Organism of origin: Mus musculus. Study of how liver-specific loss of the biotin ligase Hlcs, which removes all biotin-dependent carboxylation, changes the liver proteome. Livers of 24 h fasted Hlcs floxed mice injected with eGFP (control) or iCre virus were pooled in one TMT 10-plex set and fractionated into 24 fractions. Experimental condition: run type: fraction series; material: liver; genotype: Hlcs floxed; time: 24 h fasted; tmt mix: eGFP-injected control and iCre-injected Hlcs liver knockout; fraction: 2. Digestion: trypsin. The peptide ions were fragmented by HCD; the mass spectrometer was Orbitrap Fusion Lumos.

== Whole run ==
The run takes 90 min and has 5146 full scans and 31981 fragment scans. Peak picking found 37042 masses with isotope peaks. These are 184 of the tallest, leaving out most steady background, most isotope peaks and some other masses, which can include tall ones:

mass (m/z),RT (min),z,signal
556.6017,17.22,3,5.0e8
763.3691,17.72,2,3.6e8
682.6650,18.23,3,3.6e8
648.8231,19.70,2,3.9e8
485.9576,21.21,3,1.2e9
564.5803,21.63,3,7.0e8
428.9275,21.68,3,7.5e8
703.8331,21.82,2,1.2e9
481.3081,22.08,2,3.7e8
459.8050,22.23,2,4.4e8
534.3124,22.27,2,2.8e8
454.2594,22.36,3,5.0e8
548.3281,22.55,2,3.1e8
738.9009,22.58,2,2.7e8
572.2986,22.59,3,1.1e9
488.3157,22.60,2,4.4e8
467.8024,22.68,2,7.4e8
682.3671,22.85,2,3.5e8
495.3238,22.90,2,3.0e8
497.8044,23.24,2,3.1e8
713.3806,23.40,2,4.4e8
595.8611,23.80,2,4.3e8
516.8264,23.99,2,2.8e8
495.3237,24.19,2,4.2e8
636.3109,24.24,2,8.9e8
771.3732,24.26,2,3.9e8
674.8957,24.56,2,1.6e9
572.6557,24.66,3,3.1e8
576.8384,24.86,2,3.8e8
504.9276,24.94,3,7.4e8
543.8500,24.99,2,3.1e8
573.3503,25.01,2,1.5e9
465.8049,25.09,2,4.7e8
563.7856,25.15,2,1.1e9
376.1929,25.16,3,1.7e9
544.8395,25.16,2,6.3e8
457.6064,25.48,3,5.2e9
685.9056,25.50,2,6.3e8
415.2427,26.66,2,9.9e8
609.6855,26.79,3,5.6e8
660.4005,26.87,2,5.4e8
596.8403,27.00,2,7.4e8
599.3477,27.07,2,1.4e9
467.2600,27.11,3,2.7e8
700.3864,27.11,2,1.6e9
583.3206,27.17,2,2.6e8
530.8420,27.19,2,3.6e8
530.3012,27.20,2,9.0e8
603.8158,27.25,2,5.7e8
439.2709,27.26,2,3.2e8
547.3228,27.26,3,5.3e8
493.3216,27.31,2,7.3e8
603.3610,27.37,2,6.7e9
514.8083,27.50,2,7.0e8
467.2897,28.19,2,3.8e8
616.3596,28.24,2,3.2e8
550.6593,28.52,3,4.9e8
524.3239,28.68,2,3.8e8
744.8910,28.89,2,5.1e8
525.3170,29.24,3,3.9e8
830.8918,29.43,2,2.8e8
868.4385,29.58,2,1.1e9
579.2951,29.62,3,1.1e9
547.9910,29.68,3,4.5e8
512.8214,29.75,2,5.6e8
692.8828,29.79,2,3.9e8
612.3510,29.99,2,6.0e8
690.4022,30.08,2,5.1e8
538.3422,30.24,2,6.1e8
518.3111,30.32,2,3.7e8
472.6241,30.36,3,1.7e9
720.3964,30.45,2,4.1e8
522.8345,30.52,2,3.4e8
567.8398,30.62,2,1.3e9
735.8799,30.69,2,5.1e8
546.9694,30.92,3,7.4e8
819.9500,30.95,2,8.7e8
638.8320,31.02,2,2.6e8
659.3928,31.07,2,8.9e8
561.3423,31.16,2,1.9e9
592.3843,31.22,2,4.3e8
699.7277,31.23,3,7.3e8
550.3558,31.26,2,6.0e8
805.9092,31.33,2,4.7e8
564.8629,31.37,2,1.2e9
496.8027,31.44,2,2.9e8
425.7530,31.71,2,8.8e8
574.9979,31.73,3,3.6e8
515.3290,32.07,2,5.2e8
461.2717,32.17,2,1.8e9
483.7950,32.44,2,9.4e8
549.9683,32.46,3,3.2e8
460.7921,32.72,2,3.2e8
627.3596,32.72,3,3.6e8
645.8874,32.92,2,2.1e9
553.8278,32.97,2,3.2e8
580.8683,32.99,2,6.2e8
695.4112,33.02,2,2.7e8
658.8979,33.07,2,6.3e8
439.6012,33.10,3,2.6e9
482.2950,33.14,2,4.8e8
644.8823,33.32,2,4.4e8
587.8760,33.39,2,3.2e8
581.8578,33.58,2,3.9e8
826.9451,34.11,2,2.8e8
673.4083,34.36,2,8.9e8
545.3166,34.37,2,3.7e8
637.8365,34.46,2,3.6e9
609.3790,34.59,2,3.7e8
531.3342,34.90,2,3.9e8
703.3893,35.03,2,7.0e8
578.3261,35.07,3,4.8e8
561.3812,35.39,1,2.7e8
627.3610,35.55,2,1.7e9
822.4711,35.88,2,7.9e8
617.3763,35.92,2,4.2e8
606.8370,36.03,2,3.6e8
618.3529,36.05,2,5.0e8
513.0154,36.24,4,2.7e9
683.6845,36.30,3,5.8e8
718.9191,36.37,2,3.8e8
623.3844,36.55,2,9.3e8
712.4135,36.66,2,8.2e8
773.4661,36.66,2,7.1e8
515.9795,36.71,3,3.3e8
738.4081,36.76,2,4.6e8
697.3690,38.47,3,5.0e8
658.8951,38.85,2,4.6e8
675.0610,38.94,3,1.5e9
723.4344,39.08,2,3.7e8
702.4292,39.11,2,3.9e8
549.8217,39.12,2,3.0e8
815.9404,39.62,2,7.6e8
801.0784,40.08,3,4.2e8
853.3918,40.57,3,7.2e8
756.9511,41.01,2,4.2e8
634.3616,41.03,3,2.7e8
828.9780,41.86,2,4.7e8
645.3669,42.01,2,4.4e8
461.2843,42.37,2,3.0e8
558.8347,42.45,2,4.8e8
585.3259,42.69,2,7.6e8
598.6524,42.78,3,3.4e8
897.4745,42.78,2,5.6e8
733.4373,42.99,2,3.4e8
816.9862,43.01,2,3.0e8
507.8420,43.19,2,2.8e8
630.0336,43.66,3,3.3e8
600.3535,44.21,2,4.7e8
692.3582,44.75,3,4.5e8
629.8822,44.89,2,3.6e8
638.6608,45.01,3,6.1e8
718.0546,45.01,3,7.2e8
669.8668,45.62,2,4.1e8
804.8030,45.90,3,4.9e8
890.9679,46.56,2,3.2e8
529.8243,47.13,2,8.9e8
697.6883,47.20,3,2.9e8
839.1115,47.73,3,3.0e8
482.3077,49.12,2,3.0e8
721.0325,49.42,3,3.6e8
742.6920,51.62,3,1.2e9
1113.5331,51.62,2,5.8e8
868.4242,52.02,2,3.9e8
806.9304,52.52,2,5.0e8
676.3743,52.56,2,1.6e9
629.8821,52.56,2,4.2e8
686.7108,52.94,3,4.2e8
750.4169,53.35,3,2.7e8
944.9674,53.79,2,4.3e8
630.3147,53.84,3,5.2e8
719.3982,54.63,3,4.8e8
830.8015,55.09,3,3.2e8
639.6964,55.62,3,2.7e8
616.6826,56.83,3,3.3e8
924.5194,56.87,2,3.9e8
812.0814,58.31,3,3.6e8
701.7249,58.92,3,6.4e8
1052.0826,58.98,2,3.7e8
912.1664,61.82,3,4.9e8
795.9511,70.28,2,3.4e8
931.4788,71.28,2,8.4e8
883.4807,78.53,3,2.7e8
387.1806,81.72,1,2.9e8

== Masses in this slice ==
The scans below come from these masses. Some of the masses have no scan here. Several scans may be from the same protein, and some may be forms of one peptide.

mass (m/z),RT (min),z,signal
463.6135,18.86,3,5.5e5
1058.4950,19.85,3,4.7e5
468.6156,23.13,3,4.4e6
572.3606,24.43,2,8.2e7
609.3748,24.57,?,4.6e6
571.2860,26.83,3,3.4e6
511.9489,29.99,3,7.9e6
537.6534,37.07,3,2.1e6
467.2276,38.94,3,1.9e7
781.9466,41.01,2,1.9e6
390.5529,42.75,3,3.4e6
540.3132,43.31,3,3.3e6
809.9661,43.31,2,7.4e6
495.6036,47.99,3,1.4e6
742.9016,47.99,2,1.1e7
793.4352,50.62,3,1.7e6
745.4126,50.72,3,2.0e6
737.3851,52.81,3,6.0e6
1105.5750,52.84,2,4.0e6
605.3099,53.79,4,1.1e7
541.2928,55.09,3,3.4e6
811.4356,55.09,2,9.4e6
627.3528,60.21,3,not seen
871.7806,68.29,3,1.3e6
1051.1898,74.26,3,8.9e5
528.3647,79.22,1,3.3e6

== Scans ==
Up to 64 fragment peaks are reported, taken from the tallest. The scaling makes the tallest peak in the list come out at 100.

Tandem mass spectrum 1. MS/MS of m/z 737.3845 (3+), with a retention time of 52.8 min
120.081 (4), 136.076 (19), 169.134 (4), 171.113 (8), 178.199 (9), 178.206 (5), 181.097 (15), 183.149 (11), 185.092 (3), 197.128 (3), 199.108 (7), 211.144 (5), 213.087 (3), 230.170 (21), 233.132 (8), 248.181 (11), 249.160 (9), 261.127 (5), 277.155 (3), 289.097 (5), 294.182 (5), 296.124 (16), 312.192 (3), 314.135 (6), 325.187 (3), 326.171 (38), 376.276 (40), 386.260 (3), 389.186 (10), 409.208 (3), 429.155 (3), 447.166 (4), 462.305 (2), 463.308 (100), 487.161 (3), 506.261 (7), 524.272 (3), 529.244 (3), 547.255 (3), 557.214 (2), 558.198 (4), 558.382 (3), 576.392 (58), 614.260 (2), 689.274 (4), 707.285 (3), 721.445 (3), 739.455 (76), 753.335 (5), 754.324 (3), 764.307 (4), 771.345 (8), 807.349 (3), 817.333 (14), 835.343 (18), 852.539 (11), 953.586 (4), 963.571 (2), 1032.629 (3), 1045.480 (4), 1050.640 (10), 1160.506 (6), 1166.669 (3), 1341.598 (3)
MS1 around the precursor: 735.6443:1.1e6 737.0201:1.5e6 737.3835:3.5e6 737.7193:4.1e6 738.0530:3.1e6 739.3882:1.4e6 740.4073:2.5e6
Match: M[Oxidation]LQGTC[Carbamidomethyl]GAPIDPTIYLSK[TMT6plex], very strong
Protein: Cytochrome P450 2A12 (Cyp2a12, P56593)
Fragment ions:
463.308: y2
739.455: y4
576.392: y3
376.276: y1
326.171: int PID
230.170: intact tag
136.076: immonium Y
835.343: b8
296.124: int DPT-H2O
181.097: int PT-H2O
817.333: b8-H2O
852.539: y5
183.149: int PI-CO
389.186: b3
1050.640: y7
249.160: int IY-CO
771.345: b8-CH4SO
233.132: a2
171.113: int PT-CO
199.108: int PT
1160.506: b11
314.135: int DPT
294.182: int PTI-H2O
261.127: b2
289.097: int C[Carbamidomethyl]GA
211.144: int PI
953.586: y6
689.274: b6-H2O
447.166: int QGTC[Carbamidomethyl]
1045.480: b10
764.307: b7
312.192: int PTI
277.155: int IY
547.255: b5
807.349: a8
197.128: b2-CH4SO
558.382: y3-H2O
529.244: b5-H2O
325.187: b3-CH4SO
1032.629: y7-H2O
707.285: b6
213.087: int DP
524.272: int PIDPT
185.092: int DP-CO
721.445: y4-H2O

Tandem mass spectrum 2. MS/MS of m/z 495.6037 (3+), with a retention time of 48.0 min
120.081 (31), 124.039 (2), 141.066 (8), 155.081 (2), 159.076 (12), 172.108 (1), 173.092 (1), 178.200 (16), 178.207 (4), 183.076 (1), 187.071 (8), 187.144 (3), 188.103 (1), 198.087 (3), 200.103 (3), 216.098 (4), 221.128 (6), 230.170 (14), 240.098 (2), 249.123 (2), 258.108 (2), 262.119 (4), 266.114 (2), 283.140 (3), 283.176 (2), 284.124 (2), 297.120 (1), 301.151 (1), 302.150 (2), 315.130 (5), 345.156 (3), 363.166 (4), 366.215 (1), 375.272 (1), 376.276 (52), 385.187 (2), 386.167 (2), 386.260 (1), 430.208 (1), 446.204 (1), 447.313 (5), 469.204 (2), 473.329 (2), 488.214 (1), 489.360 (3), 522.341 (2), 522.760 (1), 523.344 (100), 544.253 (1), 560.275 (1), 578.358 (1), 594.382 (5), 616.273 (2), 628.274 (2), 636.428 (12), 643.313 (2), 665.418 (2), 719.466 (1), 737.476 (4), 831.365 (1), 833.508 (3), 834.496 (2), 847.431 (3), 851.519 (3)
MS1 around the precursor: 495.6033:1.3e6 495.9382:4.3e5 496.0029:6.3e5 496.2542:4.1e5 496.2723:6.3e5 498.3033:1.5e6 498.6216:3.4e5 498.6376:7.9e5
Match: GEQATFNTLFK[TMT6plex], very strong
Protein: Cytochrome P450 2A12 (Cyp2a12, P56593)
Fragment ions:
523.344: y2
376.276: y1
120.081: immonium F
230.170: intact tag
636.428: y3
159.076: a2
187.071: b2
221.128: int TF-CO
315.130: b3
216.098: int NT
737.476: y4
262.119: int FN
363.166: int TFN
833.508: y5-H2O
283.140: int QAT-H2O
345.156: int TFN-H2O
198.087: int NT-H2O
851.519: y5
200.103: int QA
616.273: b6-H2O
469.204: b5-H2O
249.123: int TF
240.098: int EQ-H2O
386.167: b4
155.081: int AT-H2O
258.108: int EQ
834.496: y5-NH3
719.466: y4-H2O
831.365: b8-H2O
172.108: int QA-CO
188.103: int NT-CO
297.120: b3-H2O
301.151: int QAT
173.092: int AT

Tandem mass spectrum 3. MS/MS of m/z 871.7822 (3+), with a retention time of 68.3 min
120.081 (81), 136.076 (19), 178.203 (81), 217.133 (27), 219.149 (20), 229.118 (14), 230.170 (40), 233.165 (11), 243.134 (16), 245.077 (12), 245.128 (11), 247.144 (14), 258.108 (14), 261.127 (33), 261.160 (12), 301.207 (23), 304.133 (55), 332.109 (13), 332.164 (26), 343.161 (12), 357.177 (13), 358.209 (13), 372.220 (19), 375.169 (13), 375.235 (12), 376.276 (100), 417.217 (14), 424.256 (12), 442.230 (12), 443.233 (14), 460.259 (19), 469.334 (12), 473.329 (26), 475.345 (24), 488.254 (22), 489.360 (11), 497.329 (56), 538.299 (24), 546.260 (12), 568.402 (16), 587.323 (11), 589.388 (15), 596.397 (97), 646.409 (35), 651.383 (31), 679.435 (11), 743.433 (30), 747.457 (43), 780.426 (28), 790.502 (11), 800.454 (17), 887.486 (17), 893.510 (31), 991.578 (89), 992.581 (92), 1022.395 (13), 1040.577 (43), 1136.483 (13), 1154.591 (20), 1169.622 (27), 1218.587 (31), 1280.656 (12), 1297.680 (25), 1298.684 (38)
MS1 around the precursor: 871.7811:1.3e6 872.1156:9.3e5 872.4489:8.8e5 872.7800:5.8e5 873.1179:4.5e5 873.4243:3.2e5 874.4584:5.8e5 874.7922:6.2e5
Match: FVESDADEELLFNIPFTGNVK[TMT6plex], strong
Protein: PITH domain-containing protein 1 (Pithd1, Q8BWR2)
Fragment ions:
376.276: y1
992.581: y7 M+1
991.578: y7
120.081: immonium F
747.457: y5
230.170: intact tag
646.409: y4
475.345: y2
219.149: a2
589.388: y3
247.144: b2
332.109: int ESD
1022.395: b9

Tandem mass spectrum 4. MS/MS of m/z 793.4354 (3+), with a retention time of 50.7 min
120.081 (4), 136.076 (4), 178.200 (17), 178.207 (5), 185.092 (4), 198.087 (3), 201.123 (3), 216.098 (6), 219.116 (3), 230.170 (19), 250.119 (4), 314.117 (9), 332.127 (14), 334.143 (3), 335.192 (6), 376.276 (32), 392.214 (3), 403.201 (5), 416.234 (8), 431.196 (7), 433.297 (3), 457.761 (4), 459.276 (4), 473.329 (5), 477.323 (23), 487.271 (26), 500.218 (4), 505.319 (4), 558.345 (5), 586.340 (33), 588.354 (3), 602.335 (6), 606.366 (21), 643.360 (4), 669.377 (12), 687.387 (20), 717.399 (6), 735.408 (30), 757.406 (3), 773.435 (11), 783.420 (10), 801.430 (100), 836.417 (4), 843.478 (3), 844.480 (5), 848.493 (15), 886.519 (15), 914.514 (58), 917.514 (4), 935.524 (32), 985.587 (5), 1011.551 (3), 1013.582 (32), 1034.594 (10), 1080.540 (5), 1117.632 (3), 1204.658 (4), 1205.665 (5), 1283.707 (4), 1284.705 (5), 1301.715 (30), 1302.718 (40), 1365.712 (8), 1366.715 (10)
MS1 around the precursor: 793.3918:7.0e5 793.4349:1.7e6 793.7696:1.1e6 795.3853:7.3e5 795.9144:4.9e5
Match: [TMT6plex]-GEAVTNLVPSM[Oxidation]VSLEETK[TMT6plex], very strong
Protein: Proteasome activator complex subunit 4 (Psme4, Q5SSW2)
Fragment ions:
801.430: b6
914.514: b7
1302.718: y10-CH4SO M+1
586.340: b4
935.524: y6
376.276: y1
1013.582: b8
1301.715: y10-CH4SO
735.408: y4
487.271: b3
477.323: y2
606.366: y3
687.387: b5
230.170: intact tag
886.519: a7
848.493: y5
332.127: int PSM[Oxidation]
669.377: b5-H2O
773.435: a6
1034.594: y7
1366.715: y10 M+1
783.420: b6-H2O
314.117: int PSM[Oxidation]-H2O
416.234: b2
1365.712: y10
431.196: int VPSM[Oxidation]
717.399: y4-H2O
216.098: int TN
558.345: a4
1205.665: y9-CH4SO M+1
985.587: a8
917.514: y6-H2O
185.092: int PS
459.276: a3
1204.658: y9-CH4SO
588.354: y3-H2O
198.087: int TN-H2O
334.143: int SM[Oxidation]V
1117.632: y8-CH4SO
201.123: int VT

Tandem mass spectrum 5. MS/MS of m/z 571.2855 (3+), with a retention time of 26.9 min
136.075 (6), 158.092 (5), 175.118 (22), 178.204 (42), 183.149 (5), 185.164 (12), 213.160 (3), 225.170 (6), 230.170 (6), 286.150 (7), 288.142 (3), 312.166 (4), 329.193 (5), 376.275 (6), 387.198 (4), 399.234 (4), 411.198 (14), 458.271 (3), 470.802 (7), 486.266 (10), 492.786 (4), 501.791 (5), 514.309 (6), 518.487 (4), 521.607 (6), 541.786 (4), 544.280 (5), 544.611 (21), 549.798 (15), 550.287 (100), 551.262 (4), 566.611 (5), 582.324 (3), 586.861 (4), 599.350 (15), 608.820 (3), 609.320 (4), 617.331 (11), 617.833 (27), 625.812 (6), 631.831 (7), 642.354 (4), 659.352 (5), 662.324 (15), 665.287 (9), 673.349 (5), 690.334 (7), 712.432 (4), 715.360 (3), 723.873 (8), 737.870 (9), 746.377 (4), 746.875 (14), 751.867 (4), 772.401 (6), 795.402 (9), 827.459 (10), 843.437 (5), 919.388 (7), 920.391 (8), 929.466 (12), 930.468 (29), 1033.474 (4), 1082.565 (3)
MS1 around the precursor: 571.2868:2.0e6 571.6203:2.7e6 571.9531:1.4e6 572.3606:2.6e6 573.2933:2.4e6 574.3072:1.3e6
Match: RIESLIDRDYM[Oxidation]ER, very strong
Protein: Cullin-4B (Cul4b, A2A432) (or a close relative)
Fragment ions:
175.118: y1
599.350: b5
549.798: b9^2
827.459: b7
486.266: b4
665.287: y5-CH4SO
286.150: y2-H2O
136.075: immonium Y
158.092: y1-NH3
399.234: b3
387.198: y3-CH4SO
712.432: b6
582.324: b5-NH3
458.271: a4

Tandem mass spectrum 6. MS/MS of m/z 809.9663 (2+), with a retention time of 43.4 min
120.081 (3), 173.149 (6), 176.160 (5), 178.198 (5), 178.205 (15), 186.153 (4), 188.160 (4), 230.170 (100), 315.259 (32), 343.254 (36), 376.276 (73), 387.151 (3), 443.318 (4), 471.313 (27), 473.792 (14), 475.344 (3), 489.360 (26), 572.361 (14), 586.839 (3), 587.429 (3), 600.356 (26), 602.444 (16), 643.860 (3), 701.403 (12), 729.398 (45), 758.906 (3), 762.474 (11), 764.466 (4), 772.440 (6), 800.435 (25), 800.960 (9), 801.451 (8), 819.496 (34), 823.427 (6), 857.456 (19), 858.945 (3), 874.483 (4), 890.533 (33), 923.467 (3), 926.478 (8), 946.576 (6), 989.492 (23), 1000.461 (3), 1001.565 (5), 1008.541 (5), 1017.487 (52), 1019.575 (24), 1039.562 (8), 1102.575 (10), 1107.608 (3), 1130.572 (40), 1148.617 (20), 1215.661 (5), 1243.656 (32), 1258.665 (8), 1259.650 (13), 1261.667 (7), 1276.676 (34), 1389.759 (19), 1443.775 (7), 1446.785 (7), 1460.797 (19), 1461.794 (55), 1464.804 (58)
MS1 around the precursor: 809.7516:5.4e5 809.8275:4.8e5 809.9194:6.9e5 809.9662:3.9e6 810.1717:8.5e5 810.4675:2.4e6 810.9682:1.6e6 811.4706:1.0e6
Match: [TMT6plex]-IQEEAGC[Carbamidomethyl]LIK[TMT6plex], very strong
Protein: Cytochrome P450 2A12 (Cyp2a12, P56593)
Fragment ions:
230.170: intact tag
376.276: y1
1017.487: b7
729.398: b4
1130.572: b8
343.254: b1
819.496: y5
1276.676: y9
890.533: y6
315.259: a1
1243.656: b9
471.313: b2
600.356: b3
489.360: y2
800.435: b5
1019.575: y7
989.492: a7
1148.617: y8
857.456: b6
602.444: y3
572.361: a3
1259.650: y9-NH3
701.403: a4
762.474: y4
1102.575: a8
800.960: parent-H2O^2
1258.665: y9-H2O
801.451: parent-NH3^2
772.440: a5
1215.661: a9
1001.565: y7-H2O
443.318: a2
387.151: int QEE
1000.461: b7-NH3

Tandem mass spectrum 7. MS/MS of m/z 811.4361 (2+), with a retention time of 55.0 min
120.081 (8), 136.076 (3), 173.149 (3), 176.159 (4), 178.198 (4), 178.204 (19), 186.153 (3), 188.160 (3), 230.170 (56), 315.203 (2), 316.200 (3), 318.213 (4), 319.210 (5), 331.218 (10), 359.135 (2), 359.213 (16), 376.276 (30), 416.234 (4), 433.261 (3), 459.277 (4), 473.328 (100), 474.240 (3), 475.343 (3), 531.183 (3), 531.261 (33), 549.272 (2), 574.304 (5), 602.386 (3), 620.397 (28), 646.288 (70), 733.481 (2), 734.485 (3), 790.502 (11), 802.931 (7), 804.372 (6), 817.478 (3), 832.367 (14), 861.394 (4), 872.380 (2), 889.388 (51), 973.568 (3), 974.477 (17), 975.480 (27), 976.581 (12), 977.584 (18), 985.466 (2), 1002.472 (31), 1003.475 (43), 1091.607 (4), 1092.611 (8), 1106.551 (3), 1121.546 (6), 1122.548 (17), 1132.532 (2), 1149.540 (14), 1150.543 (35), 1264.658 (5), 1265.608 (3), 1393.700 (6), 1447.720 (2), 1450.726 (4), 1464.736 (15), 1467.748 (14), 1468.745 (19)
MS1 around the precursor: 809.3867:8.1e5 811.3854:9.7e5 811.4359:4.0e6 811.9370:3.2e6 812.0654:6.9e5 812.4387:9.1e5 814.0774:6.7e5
Match: [TMT6plex]-EGDDWGIFPK[TMT6plex], very strong
Protein: Peptidyl-prolyl cis-trans isomerase D (Ppid, Q9CR16)
Fragment ions:
473.328: y2
646.288: b4
230.170: intact tag
889.388: b6
531.261: b3
1002.472: b7
376.276: y1
620.397: y3
974.477: a7
359.213: b1
1149.540: b8
832.367: b5
976.581: y6
790.502: y5
331.218: a1
120.081: immonium F
1121.546: a8
804.372: a5
1091.607: y7
416.234: b2
861.394: a6
602.386: y3-H2O
733.481: y4
359.135: int DWG

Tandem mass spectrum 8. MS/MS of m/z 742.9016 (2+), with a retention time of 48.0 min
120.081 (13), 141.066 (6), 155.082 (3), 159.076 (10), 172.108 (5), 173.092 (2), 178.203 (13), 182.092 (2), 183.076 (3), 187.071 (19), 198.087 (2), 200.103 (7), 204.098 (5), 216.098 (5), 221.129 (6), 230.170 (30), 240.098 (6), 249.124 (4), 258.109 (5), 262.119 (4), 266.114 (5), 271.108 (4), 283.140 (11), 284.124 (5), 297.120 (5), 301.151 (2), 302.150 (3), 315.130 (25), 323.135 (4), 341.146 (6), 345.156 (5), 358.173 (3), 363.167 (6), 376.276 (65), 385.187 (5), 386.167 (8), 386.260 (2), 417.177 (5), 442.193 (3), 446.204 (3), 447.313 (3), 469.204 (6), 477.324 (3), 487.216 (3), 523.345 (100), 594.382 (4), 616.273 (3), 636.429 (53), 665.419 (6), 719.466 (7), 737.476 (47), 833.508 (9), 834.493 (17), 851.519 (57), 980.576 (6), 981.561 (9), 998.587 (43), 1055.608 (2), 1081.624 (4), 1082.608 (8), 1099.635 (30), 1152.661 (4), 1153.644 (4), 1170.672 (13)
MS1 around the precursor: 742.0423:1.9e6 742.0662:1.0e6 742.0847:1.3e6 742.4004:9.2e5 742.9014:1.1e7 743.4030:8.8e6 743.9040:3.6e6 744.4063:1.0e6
The same neutral mass as scan 2, at another charge and at about the same time. Shared peaks include that scan's b2, b3, b4, y1, y2, y3, y4 and y5.
Match: GEQATFNTLFK[TMT6plex], very strong
Protein: Cytochrome P450 2A12 (Cyp2a12, P56593)
Fragment ions:
523.345: y2
376.276: y1
851.519: y5
636.429: y3
737.476: y4
998.587: y6
1099.635: y7
230.170: intact tag
315.130: b3
187.071: b2
834.493: y5-NH3
120.081: immonium F
1170.672: y8
283.140: int QAT-H2O
159.076: a2
981.561: y6-NH3
833.508: y5-H2O
386.167: b4
1082.608: y7-NH3
200.103: int QA
719.466: y4-H2O
469.204: b5-H2O
240.098: int EQ-H2O
980.576: y6-H2O
221.129: int TF-CO
363.167: int TFN
258.109: int EQ
216.098: int NT
345.156: int TFN-H2O
297.120: b3-H2O
172.108: int QA-CO
1081.624: y7-H2O
1152.661: y8-H2O
262.119: int FN
1153.644: y8-NH3
249.124: int TF
155.082: int AT-H2O
358.173: a4
487.216: b5
616.273: b6-H2O
301.151: int QAT
198.087: int NT-H2O
173.092: int AT

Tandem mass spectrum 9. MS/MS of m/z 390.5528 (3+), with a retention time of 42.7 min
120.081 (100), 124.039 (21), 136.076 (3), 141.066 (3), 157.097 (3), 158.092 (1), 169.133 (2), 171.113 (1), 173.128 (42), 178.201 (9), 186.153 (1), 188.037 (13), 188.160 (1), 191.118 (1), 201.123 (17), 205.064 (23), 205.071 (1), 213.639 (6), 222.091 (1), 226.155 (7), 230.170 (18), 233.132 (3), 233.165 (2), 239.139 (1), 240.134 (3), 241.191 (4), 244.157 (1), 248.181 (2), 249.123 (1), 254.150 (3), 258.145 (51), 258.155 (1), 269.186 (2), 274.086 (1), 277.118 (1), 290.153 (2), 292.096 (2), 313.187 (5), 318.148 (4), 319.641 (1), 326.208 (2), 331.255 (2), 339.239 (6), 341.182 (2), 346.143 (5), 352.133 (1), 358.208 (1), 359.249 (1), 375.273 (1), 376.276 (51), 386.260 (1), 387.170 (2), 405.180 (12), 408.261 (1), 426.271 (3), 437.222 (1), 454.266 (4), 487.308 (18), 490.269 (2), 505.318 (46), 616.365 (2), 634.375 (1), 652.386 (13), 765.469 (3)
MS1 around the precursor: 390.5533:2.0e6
Match: unknown

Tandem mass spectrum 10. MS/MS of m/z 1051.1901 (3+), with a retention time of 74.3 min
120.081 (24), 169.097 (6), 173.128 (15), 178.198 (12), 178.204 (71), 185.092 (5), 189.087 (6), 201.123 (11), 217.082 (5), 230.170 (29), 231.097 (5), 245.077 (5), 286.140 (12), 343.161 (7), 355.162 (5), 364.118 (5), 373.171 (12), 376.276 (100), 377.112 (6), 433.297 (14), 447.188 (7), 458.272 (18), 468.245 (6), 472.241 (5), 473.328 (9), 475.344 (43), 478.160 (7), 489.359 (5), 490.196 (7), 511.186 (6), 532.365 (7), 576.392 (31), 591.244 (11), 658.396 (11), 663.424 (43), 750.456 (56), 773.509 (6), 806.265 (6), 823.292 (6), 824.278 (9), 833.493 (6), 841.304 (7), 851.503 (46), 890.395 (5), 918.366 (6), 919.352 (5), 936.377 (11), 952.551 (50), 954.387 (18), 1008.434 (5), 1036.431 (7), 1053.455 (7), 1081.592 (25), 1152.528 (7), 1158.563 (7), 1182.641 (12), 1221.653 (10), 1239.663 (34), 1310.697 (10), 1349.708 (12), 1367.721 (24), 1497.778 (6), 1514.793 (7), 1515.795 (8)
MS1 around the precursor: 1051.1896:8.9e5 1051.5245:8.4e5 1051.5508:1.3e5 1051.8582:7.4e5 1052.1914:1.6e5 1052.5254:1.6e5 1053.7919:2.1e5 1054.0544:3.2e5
Match: SEFTM[Oxidation]DNLVVSIGDLFGAGTETTSSTVK[TMT6plex], very strong
Protein: Cytochrome P450 2C70 (Cyp2c70, Q91W64)
Fragment ions:
376.276: y1
750.456: y5
952.551: y7
851.503: y6
475.344: y2
663.424: y4
1239.663: y10
576.392: y3
230.170: intact tag
1081.592: y8
120.081: immonium F
1367.721: y12
954.387: b8
173.128: int SI-CO
1182.641: y9
286.140: int IGD
373.171: int SIGD
1349.708: y12-H2O
936.377: b8-H2O
201.123: int SI
1310.697: y11
1221.653: y10-H2O
824.278: b7-NH3
1515.795: y13 M+1
343.161: int DNL
1053.455: b9
1514.793: y13
1152.528: b10
841.304: b7
447.188: b4-H2O
490.196: int M[Oxidation]DNL
478.160: int TM[Oxidation]DN
1036.431: b9-NH3
511.186: int FTM[Oxidation]D
377.112: int M[Oxidation]DN
189.087: a2
833.493: y6-H2O
823.292: b7-H2O
217.082: b2
364.118: int TM[Oxidation]D
231.097: int TE

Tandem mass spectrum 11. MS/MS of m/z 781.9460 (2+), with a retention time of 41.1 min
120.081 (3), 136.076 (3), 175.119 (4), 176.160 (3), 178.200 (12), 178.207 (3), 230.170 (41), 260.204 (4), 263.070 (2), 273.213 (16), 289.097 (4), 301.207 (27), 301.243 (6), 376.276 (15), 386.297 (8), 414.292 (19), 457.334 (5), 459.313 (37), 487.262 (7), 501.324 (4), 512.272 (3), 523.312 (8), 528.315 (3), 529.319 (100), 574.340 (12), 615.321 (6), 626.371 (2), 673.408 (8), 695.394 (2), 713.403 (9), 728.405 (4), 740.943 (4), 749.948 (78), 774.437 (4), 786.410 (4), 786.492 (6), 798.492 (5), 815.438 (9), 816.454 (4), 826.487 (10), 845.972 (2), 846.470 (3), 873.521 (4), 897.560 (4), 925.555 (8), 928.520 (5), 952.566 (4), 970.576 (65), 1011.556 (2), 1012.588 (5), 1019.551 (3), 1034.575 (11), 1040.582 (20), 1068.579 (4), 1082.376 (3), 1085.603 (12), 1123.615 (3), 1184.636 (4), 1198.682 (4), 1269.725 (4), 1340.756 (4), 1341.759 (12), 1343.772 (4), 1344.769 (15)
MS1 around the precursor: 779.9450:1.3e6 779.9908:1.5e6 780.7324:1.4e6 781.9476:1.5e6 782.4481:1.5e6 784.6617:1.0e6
Match: [TMT6plex]-AIDPSLVDM[Oxidation]K[TMT6plex], very strong
Protein: Calmin (Clmn, Q8C5W0)
Fragment ions:
529.319: b3
749.948: parent-CH4SO^2
970.576: y7-CH4SO
230.170: intact tag
459.313: y2-CH4SO
301.207: b1
1040.582: b8
414.292: b2
273.213: a1
376.276: y1
1085.603: y8-CH4SO
574.340: y3-CH4SO
1034.575: y7
826.487: b6
713.403: b5
523.312: y2
925.555: b7
386.297: a2
673.408: y4-CH4SO
786.492: y5-CH4SO
798.492: a6
1012.588: a8
501.324: a3
1198.682: y9-CH4SO
873.521: y6-CH4SO
897.560: a7
512.272: int PSLVD
1123.615: b9-CH4SO
695.394: b5-H2O
626.371: b4

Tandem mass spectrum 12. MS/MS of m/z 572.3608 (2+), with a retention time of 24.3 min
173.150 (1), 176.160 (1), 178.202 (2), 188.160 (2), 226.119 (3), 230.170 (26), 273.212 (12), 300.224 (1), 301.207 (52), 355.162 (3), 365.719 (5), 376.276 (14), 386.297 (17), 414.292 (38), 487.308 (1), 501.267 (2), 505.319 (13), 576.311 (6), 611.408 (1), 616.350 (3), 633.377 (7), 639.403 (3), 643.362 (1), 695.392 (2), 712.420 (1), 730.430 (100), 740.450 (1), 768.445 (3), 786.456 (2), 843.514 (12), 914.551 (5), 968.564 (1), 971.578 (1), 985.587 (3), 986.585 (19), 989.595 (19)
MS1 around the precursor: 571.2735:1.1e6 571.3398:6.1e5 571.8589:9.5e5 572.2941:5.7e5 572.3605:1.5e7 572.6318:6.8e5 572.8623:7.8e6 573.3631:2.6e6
Match: [TMT6plex]-ALPAGEK[TMT6plex], very weak
Fragment ions:
730.430: y5
301.207: b1
414.292: b2
230.170: intact tag
386.297: a2
376.276: y1
505.319: y2
273.212: a1
843.514: y6
633.377: y4
365.719: y5^2
768.445: b6
639.403: b5
355.162: int PAGE
226.119: int PAG
616.350: y4-NH3
487.308: y2-H2O
740.450: a6
611.408: a5
712.420: y5-H2O

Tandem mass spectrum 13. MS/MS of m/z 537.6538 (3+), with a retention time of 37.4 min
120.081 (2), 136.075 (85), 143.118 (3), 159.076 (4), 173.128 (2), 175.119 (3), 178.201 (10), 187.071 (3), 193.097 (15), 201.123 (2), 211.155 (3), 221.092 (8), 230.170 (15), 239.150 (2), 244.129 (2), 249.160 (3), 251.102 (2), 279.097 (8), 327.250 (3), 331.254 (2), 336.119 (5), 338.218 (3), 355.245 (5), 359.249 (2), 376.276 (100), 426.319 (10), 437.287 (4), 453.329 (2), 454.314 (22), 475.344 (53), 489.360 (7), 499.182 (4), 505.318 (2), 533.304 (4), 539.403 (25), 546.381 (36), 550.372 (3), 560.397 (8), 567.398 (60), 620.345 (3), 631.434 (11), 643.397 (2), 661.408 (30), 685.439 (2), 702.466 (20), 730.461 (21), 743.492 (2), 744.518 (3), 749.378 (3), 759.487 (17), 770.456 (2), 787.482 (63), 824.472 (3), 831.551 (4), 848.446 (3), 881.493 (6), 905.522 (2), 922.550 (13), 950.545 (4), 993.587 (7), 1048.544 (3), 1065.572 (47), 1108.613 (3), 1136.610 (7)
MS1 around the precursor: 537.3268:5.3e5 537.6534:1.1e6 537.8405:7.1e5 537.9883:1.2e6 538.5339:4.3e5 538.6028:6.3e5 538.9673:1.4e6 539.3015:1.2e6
Match: RVVVLYGYDAVK[TMT6plex], very strong
Protein: Cytochrome P450 2A12 (Cyp2a12, P56593)
Fragment ions:
376.276: y1
136.075: immonium Y
787.482: b7
567.398: b5
475.344: y2
1065.572: b9
546.381: y3
661.408: y4
539.403: a5
454.314: b4
730.461: b6
702.466: a6
759.487: a7
193.097: int YG-CO
230.170: intact tag
922.550: a8
426.319: a4
279.097: int YD
221.092: int YG
1136.610: b10
881.493: y6
336.119: int GYD
355.245: b3
950.545: b8
437.287: b4-NH3
159.076: int DA-CO
499.182: int YGYD
187.071: int DA
327.250: a3
1048.544: b9-NH3
824.472: y5
338.218: b3-NH3
620.345: y9-NH3^2
1108.613: a10
550.372: b5-NH3
770.456: b7-NH3
120.081: b2-NH3^2
359.249: y1-NH3
643.397: y4-H2O
251.102: int YD-CO
239.150: b2-NH3

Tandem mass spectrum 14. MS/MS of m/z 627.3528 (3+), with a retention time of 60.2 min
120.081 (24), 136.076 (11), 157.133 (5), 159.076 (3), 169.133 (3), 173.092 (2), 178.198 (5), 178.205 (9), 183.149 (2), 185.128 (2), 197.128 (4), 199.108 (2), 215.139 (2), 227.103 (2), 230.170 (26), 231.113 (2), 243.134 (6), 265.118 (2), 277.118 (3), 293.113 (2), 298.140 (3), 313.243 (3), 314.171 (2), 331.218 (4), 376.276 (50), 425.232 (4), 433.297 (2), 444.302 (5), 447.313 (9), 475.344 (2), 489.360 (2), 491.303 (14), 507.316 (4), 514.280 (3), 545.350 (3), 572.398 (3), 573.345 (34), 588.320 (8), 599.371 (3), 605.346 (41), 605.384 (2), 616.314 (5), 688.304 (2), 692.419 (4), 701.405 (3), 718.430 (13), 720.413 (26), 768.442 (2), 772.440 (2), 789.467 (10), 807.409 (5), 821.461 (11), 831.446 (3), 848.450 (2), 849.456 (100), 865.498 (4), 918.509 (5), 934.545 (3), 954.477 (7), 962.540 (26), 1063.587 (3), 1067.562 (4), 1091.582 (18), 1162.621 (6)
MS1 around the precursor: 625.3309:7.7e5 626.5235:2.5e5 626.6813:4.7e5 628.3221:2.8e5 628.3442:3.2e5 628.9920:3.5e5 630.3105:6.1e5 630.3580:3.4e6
Match: [TMT6plex]-TLEFELEALNDK[TMT6plex], very strong
Protein: Intersectin-1 (Itsn1, Q9Z0R4)
Fragment ions:
849.456: b5
376.276: y1
605.346: y3
573.345: b3
230.170: intact tag
720.413: b4
962.540: b6
120.081: immonium F
1091.582: b7
491.303: y2
718.430: y4
821.461: a5
789.467: y5
588.320: y3-NH3
243.134: int LE
1162.621: b8
444.302: b2
918.509: y6
157.133: int AL-CO
331.218: b1
692.419: a4
545.350: a3
701.405: y4-NH3
831.446: b5-H2O
934.545: a6
277.118: int EF
1063.587: a7
215.139: int LE-CO
772.440: y5-NH3
314.171: int LEA
185.128: int AL

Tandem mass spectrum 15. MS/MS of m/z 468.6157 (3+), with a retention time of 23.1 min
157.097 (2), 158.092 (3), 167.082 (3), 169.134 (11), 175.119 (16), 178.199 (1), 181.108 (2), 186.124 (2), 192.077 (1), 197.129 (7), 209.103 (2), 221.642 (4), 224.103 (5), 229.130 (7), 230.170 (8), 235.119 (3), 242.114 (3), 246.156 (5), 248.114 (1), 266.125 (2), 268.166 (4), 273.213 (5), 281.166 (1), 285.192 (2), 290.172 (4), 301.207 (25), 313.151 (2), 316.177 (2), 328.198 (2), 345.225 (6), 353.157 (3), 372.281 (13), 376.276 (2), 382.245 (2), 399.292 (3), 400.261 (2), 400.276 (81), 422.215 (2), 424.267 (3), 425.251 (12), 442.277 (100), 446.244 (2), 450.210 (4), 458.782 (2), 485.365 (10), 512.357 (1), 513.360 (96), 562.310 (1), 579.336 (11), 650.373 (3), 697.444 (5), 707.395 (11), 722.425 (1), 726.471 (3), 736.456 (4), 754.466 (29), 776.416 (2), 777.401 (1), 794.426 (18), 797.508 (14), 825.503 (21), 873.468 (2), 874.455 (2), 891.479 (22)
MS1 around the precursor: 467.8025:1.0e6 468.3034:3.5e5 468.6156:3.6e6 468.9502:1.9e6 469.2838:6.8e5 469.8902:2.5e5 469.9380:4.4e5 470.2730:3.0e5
Match: [TMT6plex]-AVIPSGAHPVAR, very strong
Protein: EKC/KEOPS complex subunit Lage3 (Lage3, Q9CR70)
Fragment ions:
442.277: y4
513.360: b3
400.276: b2
754.466: b6
301.207: b1
891.479: y9
825.503: b7
794.426: y8
175.119: y1
797.508: a7
372.281: a2
425.251: y4-NH3
169.134: int PV-CO
579.336: y5
707.395: y7
485.365: a3
230.170: intact tag
197.129: int PV
229.130: y2-NH3
345.225: y3
697.444: b5
224.103: int PSG-H2O
273.213: a1
246.156: y2
290.172: y5^2
268.166: int PVA
221.642: y4^2
450.210: int PSGAH
736.456: b6-H2O
726.471: a6
158.092: y1-NH3
650.373: y6
424.267: y4-H2O
235.119: int HP
242.114: int PSG
353.157: int SGAH
776.416: y8-H2O
209.103: int AH
328.198: y3-NH3
446.244: y9^2
266.125: int GAH
181.108: int AH-CO
313.151: int PSGA
873.468: y9-H2O
874.455: y9-NH3
777.401: y8-NH3
562.310: y5-NH3

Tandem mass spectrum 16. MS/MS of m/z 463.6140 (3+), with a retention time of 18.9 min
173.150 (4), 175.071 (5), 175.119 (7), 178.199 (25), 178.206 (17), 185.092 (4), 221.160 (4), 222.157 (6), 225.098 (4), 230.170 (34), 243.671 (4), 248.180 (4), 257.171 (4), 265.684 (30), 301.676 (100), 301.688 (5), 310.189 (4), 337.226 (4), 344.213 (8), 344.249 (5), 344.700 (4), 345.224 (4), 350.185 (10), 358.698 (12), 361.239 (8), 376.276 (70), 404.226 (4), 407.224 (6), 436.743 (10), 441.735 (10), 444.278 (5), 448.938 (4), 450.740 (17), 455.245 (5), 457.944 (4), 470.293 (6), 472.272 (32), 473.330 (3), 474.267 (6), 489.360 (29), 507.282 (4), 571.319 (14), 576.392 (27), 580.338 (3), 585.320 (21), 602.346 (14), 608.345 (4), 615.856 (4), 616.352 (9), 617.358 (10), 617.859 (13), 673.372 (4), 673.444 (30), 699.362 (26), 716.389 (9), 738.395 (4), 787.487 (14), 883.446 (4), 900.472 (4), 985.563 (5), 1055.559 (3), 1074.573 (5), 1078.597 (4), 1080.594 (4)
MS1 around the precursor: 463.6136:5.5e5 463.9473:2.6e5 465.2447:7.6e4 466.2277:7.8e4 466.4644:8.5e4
Match: [TMT6plex]-RTDNPSIK[TMT6plex], very strong
Protein: Coagulation factor V (F5, O88783)
Fragment ions:
301.676: b3^2
376.276: y1
230.170: intact tag
673.444: y4
489.360: y2
576.392: y3
699.362: b4-NH3
585.320: b3-NH3
450.740: b6^2
787.487: y5
602.346: b3
358.698: b4^2
350.185: b4-NH3^2
441.735: b6-H2O^2
716.389: b4
407.224: b5^2
470.293: b2-NH3
507.282: b7^2
900.472: b6
185.092: int PS
883.446: b6-NH3
337.226: y4^2

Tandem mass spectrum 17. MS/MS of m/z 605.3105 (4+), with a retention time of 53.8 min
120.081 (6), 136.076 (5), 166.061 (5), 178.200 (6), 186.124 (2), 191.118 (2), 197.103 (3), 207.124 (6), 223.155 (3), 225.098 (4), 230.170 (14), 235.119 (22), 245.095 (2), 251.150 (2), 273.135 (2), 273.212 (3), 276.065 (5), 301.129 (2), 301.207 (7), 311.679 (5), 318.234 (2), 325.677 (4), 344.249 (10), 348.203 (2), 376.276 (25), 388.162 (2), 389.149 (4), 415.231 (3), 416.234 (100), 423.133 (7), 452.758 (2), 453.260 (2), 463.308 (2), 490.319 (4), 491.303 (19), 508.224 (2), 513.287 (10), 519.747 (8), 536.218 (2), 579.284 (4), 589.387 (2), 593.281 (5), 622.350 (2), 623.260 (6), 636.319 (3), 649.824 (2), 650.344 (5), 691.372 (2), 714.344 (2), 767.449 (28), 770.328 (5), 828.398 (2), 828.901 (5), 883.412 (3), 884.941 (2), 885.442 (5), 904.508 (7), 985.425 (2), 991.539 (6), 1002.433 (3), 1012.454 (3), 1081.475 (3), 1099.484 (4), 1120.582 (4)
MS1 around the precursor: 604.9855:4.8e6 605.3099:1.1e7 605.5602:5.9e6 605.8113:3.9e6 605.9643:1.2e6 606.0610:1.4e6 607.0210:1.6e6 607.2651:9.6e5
Match: [TMT6plex]-ADPHLC[Carbamidomethyl]DFLESHYLDK[TMT6plex], very strong
Protein: Ferritin (Q3UL79)
Fragment ions:
416.234: b2
767.449: y4
376.276: y1
235.119: int PH
491.303: y2
230.170: intact tag
513.287: b3
519.747: b7^2
904.508: y5
301.207: b1
423.133: int C[Carbamidomethyl]DF
120.081: immonium F
991.539: y6
207.124: int PH-CO
623.260: int PHLC[Carbamidomethyl]D
593.281: b8^2
770.328: int PHLC[Carbamidomethyl]DF
276.065: int C[Carbamidomethyl]D
650.344: b4
136.076: immonium Y
225.098: int SH
325.677: b4^2
1120.582: y7
389.149: int LC[Carbamidomethyl]D
273.212: a1
197.103: int SH-CO
223.155: int HL-CO
251.150: int HL
714.344: b10^2
348.203: int PHL
453.260: y5^2 M+1
388.162: int SHY
884.941: y12^2
536.218: int LC[Carbamidomethyl]DF
301.129: int HY
273.135: int HY-CO
452.758: y5^2
622.350: a4
649.824: b9^2
828.398: y11^2

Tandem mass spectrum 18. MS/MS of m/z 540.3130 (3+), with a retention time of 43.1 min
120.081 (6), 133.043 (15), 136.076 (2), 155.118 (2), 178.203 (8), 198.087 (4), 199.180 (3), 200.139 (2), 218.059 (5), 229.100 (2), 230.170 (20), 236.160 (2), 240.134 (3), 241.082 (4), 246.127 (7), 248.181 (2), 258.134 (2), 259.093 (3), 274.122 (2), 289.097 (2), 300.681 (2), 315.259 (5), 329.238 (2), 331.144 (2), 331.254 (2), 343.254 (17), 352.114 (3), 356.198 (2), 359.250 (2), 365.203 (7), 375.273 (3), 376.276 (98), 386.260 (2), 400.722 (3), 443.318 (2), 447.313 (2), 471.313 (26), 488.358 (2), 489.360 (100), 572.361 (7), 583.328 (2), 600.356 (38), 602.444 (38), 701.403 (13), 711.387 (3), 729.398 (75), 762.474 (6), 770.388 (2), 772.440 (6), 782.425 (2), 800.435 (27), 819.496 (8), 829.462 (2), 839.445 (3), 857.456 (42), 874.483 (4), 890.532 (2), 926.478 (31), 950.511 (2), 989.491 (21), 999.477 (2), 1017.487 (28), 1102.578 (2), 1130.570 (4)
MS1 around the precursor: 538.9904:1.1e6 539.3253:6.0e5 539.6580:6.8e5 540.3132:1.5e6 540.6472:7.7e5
Same neutral mass as scan 6, at another charge and at about the same time. The peaks in common include that scan's b7, b8, y1, y2, y3, y4, y5 and y6.
Match: [TMT6plex]-IQEEAGC[Carbamidomethyl]LIK[TMT6plex], very strong
Protein: Cytochrome P450 2A12 (Cyp2a12, P56593)
Fragment ions:
489.360: y2
376.276: y1
729.398: b4
857.456: b6
600.356: b3
602.444: y3
1017.487: b7
800.435: b5
471.313: b2
989.491: a7
230.170: intact tag
343.254: b1
133.043: immonium C(cam)
701.403: a4
819.496: y5
572.361: a3
246.127: int C[Carbamidomethyl]L-CO
762.474: y4
772.440: a5
315.259: a1
218.059: int GC[Carbamidomethyl]
1130.570: b8
241.082: int EE-H2O
711.387: b4-H2O
259.093: int EE
839.445: b6-H2O
782.425: b5-H2O
443.318: a2
289.097: int AGC[Carbamidomethyl]
1102.578: a8
359.250: y1-NH3
829.462: a6
274.122: int C[Carbamidomethyl]L
583.328: b3-NH3
331.144: int GC[Carbamidomethyl]L
890.532: y6
999.477: b7-H2O

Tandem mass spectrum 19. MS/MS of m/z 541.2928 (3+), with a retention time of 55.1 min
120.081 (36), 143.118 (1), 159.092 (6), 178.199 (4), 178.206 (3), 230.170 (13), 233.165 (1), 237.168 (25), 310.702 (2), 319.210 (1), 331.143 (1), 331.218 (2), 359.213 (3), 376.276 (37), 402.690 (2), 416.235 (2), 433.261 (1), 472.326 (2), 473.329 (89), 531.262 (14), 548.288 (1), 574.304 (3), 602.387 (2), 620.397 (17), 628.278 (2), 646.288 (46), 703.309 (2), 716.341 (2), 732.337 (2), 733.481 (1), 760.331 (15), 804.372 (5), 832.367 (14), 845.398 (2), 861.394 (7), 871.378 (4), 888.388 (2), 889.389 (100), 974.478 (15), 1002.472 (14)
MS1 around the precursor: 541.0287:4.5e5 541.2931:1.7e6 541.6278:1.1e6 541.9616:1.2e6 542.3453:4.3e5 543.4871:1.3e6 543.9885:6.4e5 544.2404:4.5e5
Same neutral mass as scan 7, in a different charge state and at about the same time. The peaks in common include that scan's b4, b5, b6, b7, y1, y2, y3 and y4.
Match: [TMT6plex]-EGDDWGIFPK[TMT6plex], very strong
Protein: Peptidyl-prolyl cis-trans isomerase D (Ppid, Q9CR16)
Fragment ions:
889.389: b6
473.329: y2
646.288: b4
376.276: y1
120.081: immonium F
237.168: y2^2
620.397: y3
974.478: a7
832.367: b5
1002.472: b7
531.262: b3
230.170: intact tag
861.394: a6
159.092: immonium W
804.372: a5
871.378: b6-H2O
359.213: b1
310.702: y3^2
628.278: b4-H2O
602.387: y3-H2O
331.218: a1
416.235: b2
733.481: y4

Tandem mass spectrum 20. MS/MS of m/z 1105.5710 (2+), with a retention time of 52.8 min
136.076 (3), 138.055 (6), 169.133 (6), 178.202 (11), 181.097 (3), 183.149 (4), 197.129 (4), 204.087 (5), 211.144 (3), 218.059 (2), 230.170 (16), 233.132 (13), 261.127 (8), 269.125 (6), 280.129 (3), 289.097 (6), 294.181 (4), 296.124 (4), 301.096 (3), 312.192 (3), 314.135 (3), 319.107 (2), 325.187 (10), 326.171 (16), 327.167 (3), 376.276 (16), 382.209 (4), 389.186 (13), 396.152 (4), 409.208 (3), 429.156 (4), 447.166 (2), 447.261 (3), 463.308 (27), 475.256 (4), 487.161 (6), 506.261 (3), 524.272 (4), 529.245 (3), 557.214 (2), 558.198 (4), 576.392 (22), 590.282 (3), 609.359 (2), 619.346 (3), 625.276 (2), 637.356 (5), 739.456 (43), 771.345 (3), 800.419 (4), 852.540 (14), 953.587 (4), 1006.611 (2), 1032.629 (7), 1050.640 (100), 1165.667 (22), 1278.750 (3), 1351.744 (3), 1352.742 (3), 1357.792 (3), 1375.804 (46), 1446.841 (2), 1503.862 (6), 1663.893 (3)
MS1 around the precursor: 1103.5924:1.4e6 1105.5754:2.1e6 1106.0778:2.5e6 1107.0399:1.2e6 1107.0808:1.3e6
The same neutral mass as scan 1, at another charge and at about the same time. Recurring here: scan 1's b3, y1, y2, y3, y4, y5, y6 and y7.
Match: M[Oxidation]LQGTC[Carbamidomethyl]GAPIDPTIYLSK[TMT6plex], very strong
Protein: Cytochrome P450 2A12 (Cyp2a12, P56593)
Fragment ions:
1050.640: y7
1375.804: y10
739.456: y4
463.308: y2
576.392: y3
1165.667: y8
376.276: y1
230.170: intact tag
326.171: int PID
852.540: y5
389.186: b3
233.132: a2
325.187: b3-CH4SO
261.127: b2
1032.629: y7-H2O
1503.862: y12
289.097: int C[Carbamidomethyl]GA
637.356: int PIDPTI
953.587: y6
524.272: int PIDPT
294.181: int PTI-H2O
475.256: int PTIY
183.149: int PI-CO
382.209: b4-CH4SO
296.124: int DPT-H2O
197.129: b2-CH4SO
1357.792: y10-H2O
136.076: immonium Y
312.192: int PTI
1278.750: y9
314.135: int DPT
529.245: b5-H2O
771.345: b8-CH4SO
211.144: int PI
1663.893: y13
301.096: int GTC[Carbamidomethyl]-H2O
447.166: int QGTC[Carbamidomethyl]
1446.841: y11
319.107: int GTC[Carbamidomethyl]
218.059: int C[Carbamidomethyl]G

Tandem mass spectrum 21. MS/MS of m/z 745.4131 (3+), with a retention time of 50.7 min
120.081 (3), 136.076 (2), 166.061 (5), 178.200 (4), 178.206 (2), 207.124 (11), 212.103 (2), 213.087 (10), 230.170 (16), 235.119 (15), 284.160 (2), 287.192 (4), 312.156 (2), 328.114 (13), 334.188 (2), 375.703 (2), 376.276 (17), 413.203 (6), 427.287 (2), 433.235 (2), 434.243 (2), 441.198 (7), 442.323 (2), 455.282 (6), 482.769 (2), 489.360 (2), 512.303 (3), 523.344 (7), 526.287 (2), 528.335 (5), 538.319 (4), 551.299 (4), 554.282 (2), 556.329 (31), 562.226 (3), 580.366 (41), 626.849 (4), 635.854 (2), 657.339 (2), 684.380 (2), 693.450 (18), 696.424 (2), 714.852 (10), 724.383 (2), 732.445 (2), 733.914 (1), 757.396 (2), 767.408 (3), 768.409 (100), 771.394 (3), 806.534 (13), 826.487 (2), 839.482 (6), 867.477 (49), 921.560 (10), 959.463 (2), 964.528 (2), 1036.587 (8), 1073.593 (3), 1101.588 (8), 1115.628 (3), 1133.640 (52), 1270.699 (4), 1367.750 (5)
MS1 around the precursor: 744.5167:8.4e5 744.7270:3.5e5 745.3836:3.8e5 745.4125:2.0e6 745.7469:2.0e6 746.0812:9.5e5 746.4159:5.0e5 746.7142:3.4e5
Match: [TMT6plex]-GPATPDVPHPDDLIGFK[TMT6plex], very strong
Protein: Superkiller complex protein 2 (Skic2, Q6NZR5)
Fragment ions:
768.409: b6
1133.640: y8
867.477: b7
580.366: y3
556.329: b4
693.450: y4
376.276: y1
230.170: intact tag
235.119: int PH
806.534: y5
328.114: int PDD
207.124: int PH-CO
921.560: y6
714.852: b12^2
213.087: int PD
1036.587: y7
1101.588: b9
523.344: y2
441.198: int PDDL
455.282: b3
413.203: int TPDV
839.482: a7
1367.750: y10
528.335: a4
626.849: y9-H2O^2
1270.699: y9
551.299: b9^2
287.192: b1
538.319: b4-H2O
1073.593: a9
1115.628: y8-H2O
120.081: immonium F
771.394: b13^2
562.226: int PHPDD
657.339: b11^2
334.188: int VPH
312.156: int PDV
684.380: y10^2
964.528: b8
427.287: a3
635.854: y9^2
554.282: int PDDLI
733.914: y11^2

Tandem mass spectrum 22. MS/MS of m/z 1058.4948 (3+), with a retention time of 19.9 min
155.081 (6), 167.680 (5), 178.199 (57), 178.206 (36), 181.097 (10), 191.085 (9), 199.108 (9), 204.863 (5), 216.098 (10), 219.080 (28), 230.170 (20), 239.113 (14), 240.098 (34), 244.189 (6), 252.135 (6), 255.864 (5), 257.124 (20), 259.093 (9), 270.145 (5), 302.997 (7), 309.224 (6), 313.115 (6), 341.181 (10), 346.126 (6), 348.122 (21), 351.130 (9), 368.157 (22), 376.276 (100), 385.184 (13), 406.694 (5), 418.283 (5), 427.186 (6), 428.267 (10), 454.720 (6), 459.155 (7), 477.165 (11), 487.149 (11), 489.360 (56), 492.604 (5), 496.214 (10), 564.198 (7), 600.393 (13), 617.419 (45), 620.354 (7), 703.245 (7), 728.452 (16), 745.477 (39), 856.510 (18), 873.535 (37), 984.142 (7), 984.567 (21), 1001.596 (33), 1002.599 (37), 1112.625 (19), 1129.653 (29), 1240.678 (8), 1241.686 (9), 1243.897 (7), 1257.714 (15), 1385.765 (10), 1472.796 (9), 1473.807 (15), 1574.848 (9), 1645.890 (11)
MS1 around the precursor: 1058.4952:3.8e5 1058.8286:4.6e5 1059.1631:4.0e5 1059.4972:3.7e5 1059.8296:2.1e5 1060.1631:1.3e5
Match: M[Oxidation]AEESSSSSSSSSPTAATSQQQQQQQLK[TMT6plex], very strong
Protein: Cullin-4B (Cul4b, A2A432)
Fragment ions:
376.276: y1
489.360: y2
617.419: y3
745.477: y4
873.535: y5
1002.599: y6 M+1
1001.596: y6
1129.653: y7
219.080: b2
984.567: y6-NH3
348.122: b3
230.170: intact tag
257.124: int QQ
1112.625: y7-NH3
856.510: y5-NH3
728.452: y4-NH3
1257.714: y8
1473.807: y10 M+1
600.393: y3-NH3
385.184: int QQQ
477.165: b4
181.097: int PT-H2O
216.098: int SQ
341.181: int PTAA
1385.765: y9
1241.686: y8-NH3 M+1
199.108: int PT
191.085: a2
259.093: int EE
1472.796: y10
1240.678: y8-NH3
459.155: b4-H2O
564.198: b5
346.126: int EES
155.081: b2-CH4SO
252.135: int PTA-H2O
270.145: int PTA

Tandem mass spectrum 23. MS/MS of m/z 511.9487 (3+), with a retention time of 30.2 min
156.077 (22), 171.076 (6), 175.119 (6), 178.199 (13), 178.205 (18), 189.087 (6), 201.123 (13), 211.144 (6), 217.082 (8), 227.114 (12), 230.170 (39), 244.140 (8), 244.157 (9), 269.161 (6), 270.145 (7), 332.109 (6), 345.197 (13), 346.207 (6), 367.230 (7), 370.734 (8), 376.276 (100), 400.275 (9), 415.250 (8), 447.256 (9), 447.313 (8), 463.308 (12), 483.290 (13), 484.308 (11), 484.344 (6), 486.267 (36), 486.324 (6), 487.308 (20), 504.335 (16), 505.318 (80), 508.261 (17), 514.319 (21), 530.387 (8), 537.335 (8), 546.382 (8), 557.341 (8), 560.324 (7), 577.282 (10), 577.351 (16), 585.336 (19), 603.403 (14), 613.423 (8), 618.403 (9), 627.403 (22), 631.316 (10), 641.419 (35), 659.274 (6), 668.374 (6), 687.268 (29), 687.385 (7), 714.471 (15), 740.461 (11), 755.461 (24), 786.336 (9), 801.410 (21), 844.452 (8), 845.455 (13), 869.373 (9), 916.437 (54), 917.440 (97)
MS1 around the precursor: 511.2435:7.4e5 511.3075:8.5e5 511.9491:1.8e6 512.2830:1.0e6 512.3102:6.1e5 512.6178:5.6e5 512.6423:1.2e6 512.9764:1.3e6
Match: SRLEVTDDLEK[TMT6plex], very strong
Protein: Protein phosphatase 1A (Ppm1a, P49443)
Fragment ions:
376.276: y1
505.318: y2
916.437: b8
230.170: intact tag
486.267: b4
801.410: b7
487.308: y2-H2O
585.336: b5
227.114: b2-NH3
618.403: y3
244.157: y2-H2O^2
244.140: b2
557.341: a5
332.109: int TDD
668.374: b6-H2O

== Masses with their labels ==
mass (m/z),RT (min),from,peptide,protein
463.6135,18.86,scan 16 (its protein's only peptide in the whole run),[TMT6plex]-RTDNPSIK[TMT6plex],F5 (rests on one peptide)
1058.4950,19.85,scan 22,M[Oxidation]AEESSSSSSSSSPTAATSQQQQQQQLK[TMT6plex],Cul4b
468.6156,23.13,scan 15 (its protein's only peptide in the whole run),[TMT6plex]-AVIPSGAHPVAR,Lage3 (rests on one peptide)
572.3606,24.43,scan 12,[TMT6plex]-ALPAGEK[TMT6plex] (only a guess),-
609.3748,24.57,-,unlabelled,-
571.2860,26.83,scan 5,RIESLIDRDYM[Oxidation]ER,Cul4b (or a close relative)
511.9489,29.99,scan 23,SRLEVTDDLEK[TMT6plex],Ppm1a
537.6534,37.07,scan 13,RVVVLYGYDAVK[TMT6plex],Cyp2a12
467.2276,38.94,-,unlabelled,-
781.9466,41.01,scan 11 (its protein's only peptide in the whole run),[TMT6plex]-AIDPSLVDM[Oxidation]K[TMT6plex],Clmn (rests on one peptide)
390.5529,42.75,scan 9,unlabelled,-
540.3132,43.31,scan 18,[TMT6plex]-IQEEAGC[Carbamidomethyl]LIK[TMT6plex],Cyp2a12
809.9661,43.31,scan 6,[TMT6plex]-IQEEAGC[Carbamidomethyl]LIK[TMT6plex],Cyp2a12
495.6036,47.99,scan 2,GEQATFNTLFK[TMT6plex],Cyp2a12
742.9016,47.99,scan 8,GEQATFNTLFK[TMT6plex],Cyp2a12
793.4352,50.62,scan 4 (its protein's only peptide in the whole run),[TMT6plex]-GEAVTNLVPSM[Oxidation]VSLEETK[TMT6plex],Psme4 (rests on one peptide)
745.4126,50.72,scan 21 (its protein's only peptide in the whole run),[TMT6plex]-GPATPDVPHPDDLIGFK[TMT6plex],Skic2 (rests on one peptide)
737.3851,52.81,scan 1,M[Oxidation]LQGTC[Carbamidomethyl]GAPIDPTIYLSK[TMT6plex],Cyp2a12
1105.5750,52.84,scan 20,M[Oxidation]LQGTC[Carbamidomethyl]GAPIDPTIYLSK[TMT6plex],Cyp2a12
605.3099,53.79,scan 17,[TMT6plex]-ADPHLC[Carbamidomethyl]DFLESHYLDK[TMT6plex],Ferritin (Q3UL79)
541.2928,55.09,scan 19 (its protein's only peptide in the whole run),[TMT6plex]-EGDDWGIFPK[TMT6plex],Ppid (rests on one peptide)
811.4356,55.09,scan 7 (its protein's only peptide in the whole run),[TMT6plex]-EGDDWGIFPK[TMT6plex],Ppid (rests on one peptide)
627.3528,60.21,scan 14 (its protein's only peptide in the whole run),[TMT6plex]-TLEFELEALNDK[TMT6plex],Itsn1 (rests on one peptide)
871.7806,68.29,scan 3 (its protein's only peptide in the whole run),FVESDADEELLFNIPFTGNVK[TMT6plex],Pithd1 (rests on one peptide)
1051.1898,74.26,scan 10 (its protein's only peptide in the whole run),SEFTM[Oxidation]DNLVVSIGDLFGAGTETTSSTVK[TMT6plex],Cyp2c70 (rests on one peptide)
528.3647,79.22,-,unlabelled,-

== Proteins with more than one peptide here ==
- Scans 1, 2, 6, 8, 13, 18 and 20: 4 peptides of Cytochrome P450 2A12 (Cyp2a12, P56593). These scans cover residues 76-87, 101-111 and 148-175 of its 492 residues.
- Scans 5 and 22: 2 peptides of Cullin-4B (Cul4b, A2A432). These scans cover residues 188-215 and 946-958 of its 970 residues. 1 of the peptides could also come from a close relative.